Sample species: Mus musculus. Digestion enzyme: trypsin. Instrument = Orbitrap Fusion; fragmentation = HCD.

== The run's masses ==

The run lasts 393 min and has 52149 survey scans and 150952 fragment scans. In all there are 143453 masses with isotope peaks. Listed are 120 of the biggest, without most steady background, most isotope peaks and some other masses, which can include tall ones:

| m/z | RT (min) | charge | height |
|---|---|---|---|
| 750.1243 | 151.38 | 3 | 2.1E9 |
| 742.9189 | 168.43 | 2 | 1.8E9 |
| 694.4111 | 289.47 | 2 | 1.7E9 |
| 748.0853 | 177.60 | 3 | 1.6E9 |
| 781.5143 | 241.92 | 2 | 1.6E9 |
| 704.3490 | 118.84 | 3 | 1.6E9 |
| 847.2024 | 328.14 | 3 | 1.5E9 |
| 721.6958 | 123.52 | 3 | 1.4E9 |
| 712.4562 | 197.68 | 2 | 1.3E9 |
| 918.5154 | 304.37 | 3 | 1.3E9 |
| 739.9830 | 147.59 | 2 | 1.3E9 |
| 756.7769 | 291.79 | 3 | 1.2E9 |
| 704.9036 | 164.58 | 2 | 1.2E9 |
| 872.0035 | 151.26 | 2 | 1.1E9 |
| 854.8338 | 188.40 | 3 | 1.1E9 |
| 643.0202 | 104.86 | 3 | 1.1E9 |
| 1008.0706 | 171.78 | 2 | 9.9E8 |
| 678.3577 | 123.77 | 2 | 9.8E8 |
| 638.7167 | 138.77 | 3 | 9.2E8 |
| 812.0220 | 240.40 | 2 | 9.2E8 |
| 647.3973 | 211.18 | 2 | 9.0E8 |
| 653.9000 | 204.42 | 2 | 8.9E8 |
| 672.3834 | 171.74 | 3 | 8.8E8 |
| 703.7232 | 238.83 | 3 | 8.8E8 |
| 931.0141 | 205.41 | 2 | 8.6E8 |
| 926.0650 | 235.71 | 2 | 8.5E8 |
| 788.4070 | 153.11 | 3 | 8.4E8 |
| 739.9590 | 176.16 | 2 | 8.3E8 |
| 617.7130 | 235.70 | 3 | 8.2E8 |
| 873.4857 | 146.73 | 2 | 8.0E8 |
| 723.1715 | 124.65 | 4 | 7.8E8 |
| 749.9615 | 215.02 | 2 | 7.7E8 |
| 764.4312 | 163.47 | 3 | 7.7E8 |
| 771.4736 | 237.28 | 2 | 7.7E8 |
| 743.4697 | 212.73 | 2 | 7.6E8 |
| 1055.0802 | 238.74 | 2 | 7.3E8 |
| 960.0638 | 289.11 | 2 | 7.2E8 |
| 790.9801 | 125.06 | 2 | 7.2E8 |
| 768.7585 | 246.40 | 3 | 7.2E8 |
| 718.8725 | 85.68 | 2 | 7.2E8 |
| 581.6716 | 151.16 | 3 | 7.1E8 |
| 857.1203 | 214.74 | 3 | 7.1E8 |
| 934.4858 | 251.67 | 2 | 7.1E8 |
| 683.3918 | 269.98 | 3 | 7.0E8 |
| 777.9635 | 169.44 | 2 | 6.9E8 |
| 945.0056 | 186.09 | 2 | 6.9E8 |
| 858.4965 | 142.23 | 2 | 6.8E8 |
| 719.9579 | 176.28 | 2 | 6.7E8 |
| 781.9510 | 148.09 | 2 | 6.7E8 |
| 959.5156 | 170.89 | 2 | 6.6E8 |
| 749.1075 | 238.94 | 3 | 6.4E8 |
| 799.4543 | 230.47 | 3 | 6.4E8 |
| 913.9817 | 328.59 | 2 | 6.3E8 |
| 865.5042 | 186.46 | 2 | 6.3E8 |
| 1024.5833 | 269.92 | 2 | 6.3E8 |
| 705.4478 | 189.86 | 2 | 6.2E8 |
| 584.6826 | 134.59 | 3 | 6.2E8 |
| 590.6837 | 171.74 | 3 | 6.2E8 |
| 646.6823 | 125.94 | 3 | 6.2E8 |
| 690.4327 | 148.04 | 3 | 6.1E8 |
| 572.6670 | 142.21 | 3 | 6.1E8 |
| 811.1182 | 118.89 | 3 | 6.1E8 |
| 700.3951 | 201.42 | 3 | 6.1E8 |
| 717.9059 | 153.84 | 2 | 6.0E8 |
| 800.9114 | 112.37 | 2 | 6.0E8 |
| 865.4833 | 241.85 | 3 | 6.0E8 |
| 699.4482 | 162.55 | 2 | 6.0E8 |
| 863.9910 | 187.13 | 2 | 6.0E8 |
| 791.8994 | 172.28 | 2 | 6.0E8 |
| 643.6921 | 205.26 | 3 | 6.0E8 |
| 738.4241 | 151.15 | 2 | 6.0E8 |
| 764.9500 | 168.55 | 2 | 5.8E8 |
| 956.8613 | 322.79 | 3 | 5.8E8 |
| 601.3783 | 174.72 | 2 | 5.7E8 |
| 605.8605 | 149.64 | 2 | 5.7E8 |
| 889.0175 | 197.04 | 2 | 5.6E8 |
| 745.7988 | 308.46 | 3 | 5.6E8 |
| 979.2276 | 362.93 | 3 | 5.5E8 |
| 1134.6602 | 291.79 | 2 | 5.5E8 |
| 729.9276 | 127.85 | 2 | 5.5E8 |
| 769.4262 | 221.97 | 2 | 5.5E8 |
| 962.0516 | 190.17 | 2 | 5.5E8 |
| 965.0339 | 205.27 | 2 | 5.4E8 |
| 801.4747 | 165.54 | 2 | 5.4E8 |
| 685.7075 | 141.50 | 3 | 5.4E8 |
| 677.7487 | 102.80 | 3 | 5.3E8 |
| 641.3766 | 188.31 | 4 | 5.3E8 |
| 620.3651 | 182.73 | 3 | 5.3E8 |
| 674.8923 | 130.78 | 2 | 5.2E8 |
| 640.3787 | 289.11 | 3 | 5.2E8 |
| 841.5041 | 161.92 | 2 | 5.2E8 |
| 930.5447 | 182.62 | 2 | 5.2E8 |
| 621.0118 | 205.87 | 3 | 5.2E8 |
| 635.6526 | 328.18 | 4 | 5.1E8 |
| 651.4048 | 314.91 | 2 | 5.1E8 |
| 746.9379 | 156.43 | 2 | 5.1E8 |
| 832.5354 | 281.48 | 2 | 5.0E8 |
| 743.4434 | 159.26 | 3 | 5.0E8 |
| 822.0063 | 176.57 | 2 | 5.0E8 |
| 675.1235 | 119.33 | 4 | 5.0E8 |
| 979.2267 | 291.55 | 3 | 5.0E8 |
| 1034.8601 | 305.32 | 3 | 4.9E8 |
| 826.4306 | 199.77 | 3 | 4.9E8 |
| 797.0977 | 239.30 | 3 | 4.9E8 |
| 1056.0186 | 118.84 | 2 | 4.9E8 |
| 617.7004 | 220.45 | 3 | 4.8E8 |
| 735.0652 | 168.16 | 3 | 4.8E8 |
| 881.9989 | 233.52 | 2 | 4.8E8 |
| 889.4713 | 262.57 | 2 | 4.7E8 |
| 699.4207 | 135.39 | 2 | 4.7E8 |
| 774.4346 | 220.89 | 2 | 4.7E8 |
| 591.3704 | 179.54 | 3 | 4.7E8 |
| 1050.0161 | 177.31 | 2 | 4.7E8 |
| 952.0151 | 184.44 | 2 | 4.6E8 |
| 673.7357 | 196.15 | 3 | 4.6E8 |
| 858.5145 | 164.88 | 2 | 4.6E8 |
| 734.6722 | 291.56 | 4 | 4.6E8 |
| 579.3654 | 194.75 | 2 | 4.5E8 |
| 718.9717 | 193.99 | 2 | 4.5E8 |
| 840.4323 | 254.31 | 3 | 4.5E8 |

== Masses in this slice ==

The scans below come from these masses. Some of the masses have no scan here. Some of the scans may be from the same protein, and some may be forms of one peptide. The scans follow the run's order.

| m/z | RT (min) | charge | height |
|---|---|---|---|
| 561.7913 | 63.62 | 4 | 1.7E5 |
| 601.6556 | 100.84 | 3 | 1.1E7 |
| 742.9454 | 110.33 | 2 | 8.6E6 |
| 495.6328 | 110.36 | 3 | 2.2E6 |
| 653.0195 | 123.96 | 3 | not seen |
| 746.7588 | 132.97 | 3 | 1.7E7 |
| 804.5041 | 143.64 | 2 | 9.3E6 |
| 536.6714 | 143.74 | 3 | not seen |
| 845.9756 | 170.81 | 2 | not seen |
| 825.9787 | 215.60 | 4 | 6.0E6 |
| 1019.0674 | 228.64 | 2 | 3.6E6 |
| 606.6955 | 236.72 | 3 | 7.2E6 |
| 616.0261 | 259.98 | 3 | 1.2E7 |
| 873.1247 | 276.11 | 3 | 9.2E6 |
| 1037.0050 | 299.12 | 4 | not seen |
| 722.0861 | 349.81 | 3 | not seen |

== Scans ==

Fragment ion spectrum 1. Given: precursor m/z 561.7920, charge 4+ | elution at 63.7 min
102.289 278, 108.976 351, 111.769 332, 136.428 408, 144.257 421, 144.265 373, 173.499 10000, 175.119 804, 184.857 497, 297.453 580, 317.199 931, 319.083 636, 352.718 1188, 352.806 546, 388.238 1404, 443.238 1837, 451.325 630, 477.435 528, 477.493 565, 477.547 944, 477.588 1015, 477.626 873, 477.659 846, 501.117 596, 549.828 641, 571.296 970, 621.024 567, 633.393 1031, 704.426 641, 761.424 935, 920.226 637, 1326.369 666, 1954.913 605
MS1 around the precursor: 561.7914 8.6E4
Ranked matches:
#1 [TMTpro]-GTVAAAASGAAGGGGGGAGAGAPGGGR (60%)
Source protein: Integrator complex subunit 3 (Ints3, Q7TPD0), if the peptide is right
Fragment ions:
y1+ 175.119
y5+ 443.238
y7+ 571.296
b4+ 633.393
b5+ 704.426

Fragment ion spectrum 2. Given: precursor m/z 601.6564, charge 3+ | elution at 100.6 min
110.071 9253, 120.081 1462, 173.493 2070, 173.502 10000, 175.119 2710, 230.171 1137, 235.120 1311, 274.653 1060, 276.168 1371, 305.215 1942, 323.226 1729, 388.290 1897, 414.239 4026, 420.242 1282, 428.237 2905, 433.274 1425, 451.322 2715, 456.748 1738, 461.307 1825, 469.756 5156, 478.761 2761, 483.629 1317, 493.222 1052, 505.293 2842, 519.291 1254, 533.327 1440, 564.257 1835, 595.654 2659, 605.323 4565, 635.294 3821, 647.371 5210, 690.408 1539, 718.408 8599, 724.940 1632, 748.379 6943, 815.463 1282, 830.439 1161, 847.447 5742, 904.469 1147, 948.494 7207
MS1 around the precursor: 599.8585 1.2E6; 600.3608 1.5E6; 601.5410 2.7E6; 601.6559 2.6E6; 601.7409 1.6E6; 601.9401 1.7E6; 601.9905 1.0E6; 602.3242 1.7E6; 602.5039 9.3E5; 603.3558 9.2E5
Ranked matches:
#1 [TMTpro]-DLNAHTVLAASC[Carbamidomethyl]AR (99%)
Source protein: Protein THEM6 (Them6, Q80ZW2)
Fragment ions:
imm H 110.071
y1+ 175.119
tag ion 305.215
b1+ 420.242
b5++ 428.237
b6-H2O++ 469.756
b6++ 478.761
y4+ 493.222
b7-H2O++ 519.291
b2+ 533.327
y5+ 564.257
precursor-H2O+++ 595.654
y6+ 635.294
b3+ 647.371
a4+ 690.408
b4+ 718.408
y7+ 748.379
y8+ 847.447
y9+ 948.494

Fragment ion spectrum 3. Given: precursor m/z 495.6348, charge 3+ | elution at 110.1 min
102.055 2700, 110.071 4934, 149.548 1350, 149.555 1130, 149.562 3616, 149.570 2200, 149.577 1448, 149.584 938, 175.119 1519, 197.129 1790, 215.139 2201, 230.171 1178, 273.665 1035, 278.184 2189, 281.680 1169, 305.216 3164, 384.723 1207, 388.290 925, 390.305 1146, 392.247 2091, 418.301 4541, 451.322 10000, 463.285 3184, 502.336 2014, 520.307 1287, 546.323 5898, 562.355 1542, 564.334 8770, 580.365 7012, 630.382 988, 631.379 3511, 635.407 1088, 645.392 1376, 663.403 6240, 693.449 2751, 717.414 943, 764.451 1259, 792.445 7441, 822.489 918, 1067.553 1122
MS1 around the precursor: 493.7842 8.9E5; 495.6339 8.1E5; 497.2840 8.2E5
Ranked matches:
#1 [TMTpro]-SATVELEK[TMTpro] (99%)
Source protein: Microtubule-actin cross-linking factor 1, isoforms 1/2/3/4 (Macf1, Q9QXZ0)
Fragment ions:
imm E 102.055
y2-H2O++ 281.680
tag ion 305.216
b1+ 392.247
y1+ 451.322
b2+ 463.285
b3-H2O+ 546.323
y2-H2O+ 562.355
b3+ 564.334
y2+ 580.365
a4+ 635.407
b4-H2O+ 645.392
b4+ 663.403
y3+ 693.449
a5+ 764.451
b5+ 792.445
y4+ 822.489
Further peaks fit a co-eluting peptide: [TMTpro]-IPDSHEITLR (3+, m/z 495.62): y1+ 175.119, y4+ 502.336, b3+ 630.382, y5+ 631.379, b4+ 717.414, y9+ 1067.553

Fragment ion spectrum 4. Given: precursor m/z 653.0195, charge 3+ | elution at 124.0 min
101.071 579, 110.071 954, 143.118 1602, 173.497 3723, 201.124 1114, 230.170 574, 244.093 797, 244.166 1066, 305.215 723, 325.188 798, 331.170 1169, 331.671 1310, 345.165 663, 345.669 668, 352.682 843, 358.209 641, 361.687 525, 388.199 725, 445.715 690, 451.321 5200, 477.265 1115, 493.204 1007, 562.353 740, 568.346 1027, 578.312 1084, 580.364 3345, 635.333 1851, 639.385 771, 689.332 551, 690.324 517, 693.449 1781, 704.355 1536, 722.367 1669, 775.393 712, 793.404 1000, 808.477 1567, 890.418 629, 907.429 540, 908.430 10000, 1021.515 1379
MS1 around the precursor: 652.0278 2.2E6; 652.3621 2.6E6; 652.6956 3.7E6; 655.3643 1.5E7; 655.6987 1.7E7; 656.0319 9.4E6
Ranked matches:
#1 [TMTpro]-GDTGSADIQDLEK[TMTpro] (99%)
Source protein: Signal recognition particle receptor subunit beta (Srprb, P47758)
Fragment ions:
imm Q 101.071
int QD 244.093
tag ion 305.215
y1+ 451.321
b2+ 477.265
y2-H2O+ 562.353
b3+ 578.312
y2+ 580.364
b4+ 635.333
y3+ 693.449
b5-H2O+ 704.355
b5+ 722.367
b6-H2O+ 775.393
b6+ 793.404
y4+ 808.477
b7-H2O+ 890.418
b7+ 908.430
b8+ 1021.515

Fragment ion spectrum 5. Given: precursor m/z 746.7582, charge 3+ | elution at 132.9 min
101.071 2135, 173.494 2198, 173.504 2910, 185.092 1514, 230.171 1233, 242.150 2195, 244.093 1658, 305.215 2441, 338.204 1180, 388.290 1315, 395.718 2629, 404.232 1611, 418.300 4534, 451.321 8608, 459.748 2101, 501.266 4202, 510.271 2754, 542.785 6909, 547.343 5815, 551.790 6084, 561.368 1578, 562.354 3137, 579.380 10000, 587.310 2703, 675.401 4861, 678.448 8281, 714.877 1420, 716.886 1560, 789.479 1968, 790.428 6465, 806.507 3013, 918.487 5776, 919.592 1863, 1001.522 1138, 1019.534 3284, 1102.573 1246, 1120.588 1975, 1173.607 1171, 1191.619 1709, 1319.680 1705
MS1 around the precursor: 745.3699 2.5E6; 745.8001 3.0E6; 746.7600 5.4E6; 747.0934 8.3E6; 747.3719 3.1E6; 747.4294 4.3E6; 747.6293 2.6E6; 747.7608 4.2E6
Ranked matches:
#1 [TMTpro]-LEQDQTTAQLQVQK[TMTpro] (99%)
Source protein: Microtubule-actin cross-linking factor 1, isoforms 1/2/3/4 (Macf1, Q9QXZ0)
Fragment ions:
imm Q 101.071
int QL 242.150
int QD 244.093
tag ion 305.215
b1+ 418.300
y1+ 451.321
b2+ 547.343
y2-H2O+ 561.368
y2-NH3+ 562.354
y2+ 579.380
b3+ 675.401
y3+ 678.448
y4-NH3+ 789.479
b4+ 790.428
y4+ 806.507
b5+ 918.487
y5+ 919.592
b6-H2O+ 1001.522
b6+ 1019.534
b7-H2O+ 1102.573
b7+ 1120.588
b8-H2O+ 1173.607
b8+ 1191.619
b9+ 1319.680

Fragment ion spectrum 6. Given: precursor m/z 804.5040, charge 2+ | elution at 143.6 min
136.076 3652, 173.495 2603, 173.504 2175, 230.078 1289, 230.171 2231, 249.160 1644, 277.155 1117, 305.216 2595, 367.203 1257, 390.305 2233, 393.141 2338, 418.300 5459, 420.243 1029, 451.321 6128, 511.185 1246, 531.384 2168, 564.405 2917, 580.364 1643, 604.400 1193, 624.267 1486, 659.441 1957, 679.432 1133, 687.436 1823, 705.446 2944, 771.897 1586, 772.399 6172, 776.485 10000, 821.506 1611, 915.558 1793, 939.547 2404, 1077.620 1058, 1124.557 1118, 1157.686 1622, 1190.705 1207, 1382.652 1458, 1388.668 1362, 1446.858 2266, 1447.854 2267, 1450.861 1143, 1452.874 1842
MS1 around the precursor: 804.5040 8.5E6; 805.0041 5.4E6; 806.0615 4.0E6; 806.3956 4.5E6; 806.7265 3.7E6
Ranked matches:
#1 [TMTpro]-LIQQQLEK[TMTpro] (99%)
Source protein: Signal recognition particle receptor subunit beta (Srprb, P47758)
Fragment ions:
tag ion 305.216
a1+ 390.305
b1+ 418.300
y1+ 451.321
b2+ 531.384
y2+ 580.364
b3+ 659.441
y4+ 821.506
b5+ 915.558
y6+ 1077.620
b7+ 1157.686
y7+ 1190.705

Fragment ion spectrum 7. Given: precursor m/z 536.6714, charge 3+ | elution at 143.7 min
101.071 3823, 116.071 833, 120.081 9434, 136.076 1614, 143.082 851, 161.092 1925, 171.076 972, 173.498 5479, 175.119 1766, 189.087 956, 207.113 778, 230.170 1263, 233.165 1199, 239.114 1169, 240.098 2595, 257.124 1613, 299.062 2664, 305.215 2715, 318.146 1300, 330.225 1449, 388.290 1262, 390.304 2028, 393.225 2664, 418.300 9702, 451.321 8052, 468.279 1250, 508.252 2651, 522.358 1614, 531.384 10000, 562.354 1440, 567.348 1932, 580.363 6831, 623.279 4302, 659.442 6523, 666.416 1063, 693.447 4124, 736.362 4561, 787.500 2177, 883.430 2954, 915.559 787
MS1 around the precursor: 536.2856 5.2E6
The same neutral mass as scan 6, at another charge and at about the same time. Shared peaks include that scan's b1+, b2+, b3+, b5+, y1+ and y2+.
Ranked matches:
#1 [TMTpro]-LIQQQLEK[TMTpro] (99%)
Source protein: Signal recognition particle receptor subunit beta (Srprb, P47758)
Fragment ions:
imm Q 101.071
int QQ 257.124
tag ion 305.215
a1+ 390.304
b1+ 418.300
y1+ 451.321
b2+ 531.384
y2-H2O+ 562.354
y2+ 580.363
b3+ 659.442
y3+ 693.447
b4+ 787.500
b5+ 915.559

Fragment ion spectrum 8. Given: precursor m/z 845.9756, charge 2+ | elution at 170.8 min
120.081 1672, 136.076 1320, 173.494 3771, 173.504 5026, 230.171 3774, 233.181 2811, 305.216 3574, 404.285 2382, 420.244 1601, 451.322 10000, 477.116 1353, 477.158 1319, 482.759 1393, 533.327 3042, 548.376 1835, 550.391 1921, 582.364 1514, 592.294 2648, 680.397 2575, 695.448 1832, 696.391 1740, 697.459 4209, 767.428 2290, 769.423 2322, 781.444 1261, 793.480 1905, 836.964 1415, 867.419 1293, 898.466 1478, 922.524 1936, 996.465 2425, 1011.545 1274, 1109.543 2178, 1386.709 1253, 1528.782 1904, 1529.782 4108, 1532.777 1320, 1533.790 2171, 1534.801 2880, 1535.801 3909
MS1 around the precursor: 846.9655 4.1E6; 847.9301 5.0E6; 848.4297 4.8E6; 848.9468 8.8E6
Ranked matches:
#1 [TMTpro]-VEFLEC[Carbamidomethyl]SAK[TMTpro] (99%)
Source protein: Signal recognition particle receptor subunit beta (Srprb, P47758)
Fragment ions:
imm F 120.081
tag ion 305.216
b1+ 404.285
y1+ 451.322
b2+ 533.327
b3+ 680.397
y4+ 769.423
b4+ 793.480
precursor-H2O++ 836.964
y5+ 898.466
b5+ 922.524
y6+ 1011.545

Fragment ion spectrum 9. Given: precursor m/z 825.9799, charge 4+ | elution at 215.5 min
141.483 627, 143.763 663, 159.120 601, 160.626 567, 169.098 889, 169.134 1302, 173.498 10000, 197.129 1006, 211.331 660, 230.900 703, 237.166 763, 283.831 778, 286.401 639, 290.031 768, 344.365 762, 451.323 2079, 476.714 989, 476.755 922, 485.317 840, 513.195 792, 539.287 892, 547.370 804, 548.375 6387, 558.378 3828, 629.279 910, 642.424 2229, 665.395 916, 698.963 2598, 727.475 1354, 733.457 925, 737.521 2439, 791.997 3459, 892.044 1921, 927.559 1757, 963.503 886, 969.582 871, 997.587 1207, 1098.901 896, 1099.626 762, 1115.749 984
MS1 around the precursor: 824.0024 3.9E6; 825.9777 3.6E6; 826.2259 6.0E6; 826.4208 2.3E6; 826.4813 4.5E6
Ranked matches:
#1 [TMTpro]-K[TMTpro]PPLAPALGEAEATGPVETSDLPK[TMTpro] (90%)
Source protein: Cyclin-K (Ccnk, O88874)
Fragment ions:
int AP 169.098
int PV-CO 169.134
int PV 197.129
y1+ 451.323
int PALGEA 539.287
y2+ 548.375
b5++ 558.378
int PVETSD 629.279
b7++ 642.424
b8++ 698.963
b9++ 727.475
b1+ 737.521
b10++ 791.997
b12++ 892.044
b13++ 927.559
b15-H2O++ 997.587
b5+ 1115.749

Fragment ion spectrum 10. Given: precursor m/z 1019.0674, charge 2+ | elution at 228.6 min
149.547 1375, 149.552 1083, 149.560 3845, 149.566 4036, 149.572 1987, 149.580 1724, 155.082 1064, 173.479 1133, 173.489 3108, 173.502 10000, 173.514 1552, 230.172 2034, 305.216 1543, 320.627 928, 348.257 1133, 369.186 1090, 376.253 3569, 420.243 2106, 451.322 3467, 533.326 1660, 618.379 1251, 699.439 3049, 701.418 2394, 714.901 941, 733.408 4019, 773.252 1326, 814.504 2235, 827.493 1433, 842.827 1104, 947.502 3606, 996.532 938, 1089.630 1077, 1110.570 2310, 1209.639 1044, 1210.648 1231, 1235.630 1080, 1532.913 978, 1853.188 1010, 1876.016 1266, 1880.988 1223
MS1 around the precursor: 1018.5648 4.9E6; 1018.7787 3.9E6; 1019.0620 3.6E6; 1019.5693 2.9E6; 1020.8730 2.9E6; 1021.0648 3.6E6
Ranked matches: not identified
Some peaks fit a peptide that may have been co-isolated: [TMTpro]-ALEDVDYVQTFK[TMTpro] (2+, m/z 1018.56): y1+ 451.322, b3+ 618.379, y3+ 699.439, b4+ 733.408, y4+ 827.493, b6+ 947.502, y6+ 1089.630, b7+ 1110.570, b8+ 1209.639

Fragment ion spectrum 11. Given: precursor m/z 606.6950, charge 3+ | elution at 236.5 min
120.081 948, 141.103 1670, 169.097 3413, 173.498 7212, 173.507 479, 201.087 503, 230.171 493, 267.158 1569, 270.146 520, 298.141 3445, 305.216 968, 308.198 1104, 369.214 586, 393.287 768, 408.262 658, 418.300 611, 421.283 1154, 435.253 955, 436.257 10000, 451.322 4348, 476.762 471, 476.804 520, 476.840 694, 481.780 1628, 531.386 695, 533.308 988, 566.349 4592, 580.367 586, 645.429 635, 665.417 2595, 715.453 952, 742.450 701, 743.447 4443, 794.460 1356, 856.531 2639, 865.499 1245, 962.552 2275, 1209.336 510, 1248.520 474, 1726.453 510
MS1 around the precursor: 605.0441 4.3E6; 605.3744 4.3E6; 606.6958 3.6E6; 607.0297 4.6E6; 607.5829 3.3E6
Ranked matches:
#1 [TMTpro]-MPPLIPAEVDK[TMTpro] (99%)
Source protein: Microtubule-actin cross-linking factor 1, isoforms 1/2/3/4 (Macf1, Q9QXZ0)
Fragment ions:
int PA-CO 141.103
int PA 169.097
int AE 201.087
int PAE 298.141
tag ion 305.216
int PPL 308.198
a1+ 408.262
int PPLI 421.283
b1+ 436.257
y1+ 451.322
y6++ 481.780
b2+ 533.308
y2+ 566.349
y3+ 665.417
a4+ 715.453
b4+ 743.447
y4+ 794.460
b5+ 856.531
y5+ 865.499
y6+ 962.552

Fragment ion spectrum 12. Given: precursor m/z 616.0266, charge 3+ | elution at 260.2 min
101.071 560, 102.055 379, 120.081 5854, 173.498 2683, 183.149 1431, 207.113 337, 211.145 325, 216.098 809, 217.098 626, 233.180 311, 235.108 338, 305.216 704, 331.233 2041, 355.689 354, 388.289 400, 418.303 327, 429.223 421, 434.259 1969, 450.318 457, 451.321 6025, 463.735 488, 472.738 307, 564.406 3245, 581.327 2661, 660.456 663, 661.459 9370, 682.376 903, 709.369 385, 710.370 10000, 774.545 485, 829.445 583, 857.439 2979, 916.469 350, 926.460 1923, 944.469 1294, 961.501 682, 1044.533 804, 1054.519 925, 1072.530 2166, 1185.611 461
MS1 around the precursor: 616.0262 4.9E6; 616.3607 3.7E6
Ranked matches:
#1 [TMTpro]-EFEFSQLPLK[TMTpro] (99%)
Source protein: Signal recognition particle receptor subunit beta (Srprb, P47758)
Fragment ions:
imm Q 101.071
imm E 102.055
imm F 120.081
int LP-CO 183.149
int FS-CO 207.113
int LP 211.145
int SQ 216.098
int FS-H2O 217.098
int FS 235.108
tag ion 305.216
y3++ 331.233
b1+ 434.259
y1+ 451.321
y2+ 564.406
b2+ 581.327
y3+ 661.459
a3+ 682.376
b3+ 710.370
y4+ 774.545
a4+ 829.445
b4+ 857.439
b5-H2O+ 926.460
b5+ 944.469
a6+ 1044.533
b6-H2O+ 1054.519
b6+ 1072.530
b7+ 1185.611

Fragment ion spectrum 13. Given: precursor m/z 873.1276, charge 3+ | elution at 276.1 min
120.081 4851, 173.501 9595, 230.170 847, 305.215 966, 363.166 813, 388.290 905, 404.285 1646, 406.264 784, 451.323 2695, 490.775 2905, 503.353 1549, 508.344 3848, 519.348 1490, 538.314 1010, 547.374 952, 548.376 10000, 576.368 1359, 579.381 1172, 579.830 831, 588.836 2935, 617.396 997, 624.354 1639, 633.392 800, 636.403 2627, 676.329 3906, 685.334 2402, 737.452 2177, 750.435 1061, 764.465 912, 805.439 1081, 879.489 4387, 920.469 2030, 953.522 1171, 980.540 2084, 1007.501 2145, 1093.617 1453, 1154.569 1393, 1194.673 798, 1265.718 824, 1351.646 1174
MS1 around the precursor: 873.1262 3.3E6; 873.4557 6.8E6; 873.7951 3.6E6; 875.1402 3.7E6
Ranked matches:
#1 [TMTpro]-VVGGFDTLTAMENVESDPK[TMTpro] (99%)
Source protein: RING-type E3 ubiquitin-protein ligase PPIL2 (Ppil2, Q9D787)
Fragment ions:
imm F 120.081
tag ion 305.215
b1+ 404.285
y1+ 451.323
b2+ 503.353
y2+ 548.376
b4+ 617.396
y4+ 750.435
b5+ 764.465
b6+ 879.489
b7+ 980.540
b8+ 1093.617
b9+ 1194.673
b10+ 1265.718

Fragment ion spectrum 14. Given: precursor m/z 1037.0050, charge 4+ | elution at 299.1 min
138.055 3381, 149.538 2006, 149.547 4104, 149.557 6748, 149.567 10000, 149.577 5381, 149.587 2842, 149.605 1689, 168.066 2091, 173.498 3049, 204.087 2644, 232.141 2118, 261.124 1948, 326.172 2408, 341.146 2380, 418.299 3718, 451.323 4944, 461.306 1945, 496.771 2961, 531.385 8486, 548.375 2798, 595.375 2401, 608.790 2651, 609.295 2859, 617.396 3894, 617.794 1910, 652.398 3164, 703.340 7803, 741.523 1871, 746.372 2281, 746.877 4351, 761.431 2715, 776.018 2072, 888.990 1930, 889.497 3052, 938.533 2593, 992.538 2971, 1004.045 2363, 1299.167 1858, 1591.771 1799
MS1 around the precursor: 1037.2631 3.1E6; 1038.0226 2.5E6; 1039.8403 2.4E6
Ranked matches:
#1 [TMTpro]-LIPLDEEC[Carbamidomethyl]AMDETPYVETLEPGGSGGSPDGAGGSK[TMTpro] isolated at M+1 (90%)
Source protein: Serine/threonine-protein phosphatase 1 regulatory subunit 10 (Ppp1r10, Q80W00)
Fragment ions:
int PLD 326.172
int EPGG 341.146
b1+ 418.299
y1+ 451.323
y8++ 496.771
b2+ 531.385
y3+ 595.375
y4+ 652.398
b4+ 741.523
y15++ 746.372
y15++ isotope 746.877
y8+ 992.538
b11+ 1591.771

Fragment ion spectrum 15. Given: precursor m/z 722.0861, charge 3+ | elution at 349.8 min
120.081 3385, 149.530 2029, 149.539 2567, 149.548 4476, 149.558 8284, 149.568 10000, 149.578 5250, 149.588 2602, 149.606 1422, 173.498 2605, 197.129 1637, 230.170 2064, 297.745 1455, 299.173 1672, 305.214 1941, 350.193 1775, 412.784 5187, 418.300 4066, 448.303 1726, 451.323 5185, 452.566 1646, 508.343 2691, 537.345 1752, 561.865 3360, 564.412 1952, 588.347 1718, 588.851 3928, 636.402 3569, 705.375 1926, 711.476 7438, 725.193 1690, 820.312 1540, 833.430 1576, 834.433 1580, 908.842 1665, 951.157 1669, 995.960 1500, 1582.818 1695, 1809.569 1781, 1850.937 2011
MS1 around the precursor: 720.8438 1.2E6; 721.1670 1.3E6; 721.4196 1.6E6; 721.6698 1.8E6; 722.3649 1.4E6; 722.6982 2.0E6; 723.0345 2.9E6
Ranked matches:
#1 [TMTpro]-LPPVLANLMGSMGAGK[TMTpro] (90%)
Source protein: Serine/threonine-protein phosphatase 1 regulatory subunit 10 (Ppp1r10, Q80W00)
Fragment ions:
tag ion 305.214
b1+ 418.300
y1+ 451.323
y2+ 508.343
y4+ 636.402
b4+ 711.476

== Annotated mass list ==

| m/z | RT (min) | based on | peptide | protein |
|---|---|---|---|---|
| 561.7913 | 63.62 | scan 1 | [TMTpro]-GTVAAAASGAAGGGGGGAGAGAPGGGR (uncertain) | Ints3, if the peptide is right |
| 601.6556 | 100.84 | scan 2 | [TMTpro]-DLNAHTVLAASC[Carbamidomethyl]AR | Them6 |
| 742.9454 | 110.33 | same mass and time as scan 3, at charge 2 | [TMTpro]-SATVELEK[TMTpro] | Macf1 |
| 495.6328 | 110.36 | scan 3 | [TMTpro]-SATVELEK[TMTpro] | Macf1 |
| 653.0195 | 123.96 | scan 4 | [TMTpro]-GDTGSADIQDLEK[TMTpro] | Srprb |
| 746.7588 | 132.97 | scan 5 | [TMTpro]-LEQDQTTAQLQVQK[TMTpro] | Macf1 |
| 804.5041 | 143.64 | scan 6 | [TMTpro]-LIQQQLEK[TMTpro] | Srprb |
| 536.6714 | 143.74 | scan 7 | [TMTpro]-LIQQQLEK[TMTpro] | Srprb |
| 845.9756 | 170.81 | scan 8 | [TMTpro]-VEFLEC[Carbamidomethyl]SAK[TMTpro] | Srprb |
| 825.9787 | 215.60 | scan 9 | [TMTpro]-K[TMTpro]PPLAPALGEAEATGPVETSDLPK[TMTpro] | Ccnk |
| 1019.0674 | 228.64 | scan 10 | unlabelled | - |
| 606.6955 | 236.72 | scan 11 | [TMTpro]-MPPLIPAEVDK[TMTpro] | Macf1 |
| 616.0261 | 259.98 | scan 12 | [TMTpro]-EFEFSQLPLK[TMTpro] | Srprb |
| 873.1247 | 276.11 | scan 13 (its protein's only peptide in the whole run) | [TMTpro]-VVGGFDTLTAMENVESDPK[TMTpro] | Ppil2 (rests on one peptide) |
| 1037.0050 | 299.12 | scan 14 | [TMTpro]-LIPLDEEC[Carbamidomethyl]AMDETPYVETLEPGGSGGSPDGAGGSK[TMTpro] isolated at M+1 | Ppp1r10 |
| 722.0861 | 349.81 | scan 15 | [TMTpro]-LPPVLANLMGSMGAGK[TMTpro] | Ppp1r10 |

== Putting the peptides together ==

- Scans 3, 5 and 11: 3 peptides of Microtubule-actin cross-linking factor 1, isoforms 1/2/3/4 (Macf1, Q9QXZ0). These scans cover residues 5661-5674, 5872-5882 and 5892-5899 of its 7354 residues.
- Scans 4, 6, 7, 8 and 12: 4 peptides of Signal recognition particle receptor subunit beta (Srprb, P47758). These scans cover residues 190-197, 229-247 and 251-263 of its 269 residues.
- Scans 14 and 15: 2 peptides of Serine/threonine-protein phosphatase 1 regulatory subunit 10 (Ppp1r10, Q80W00). These scans cover residues 519-569 of its 888 residues.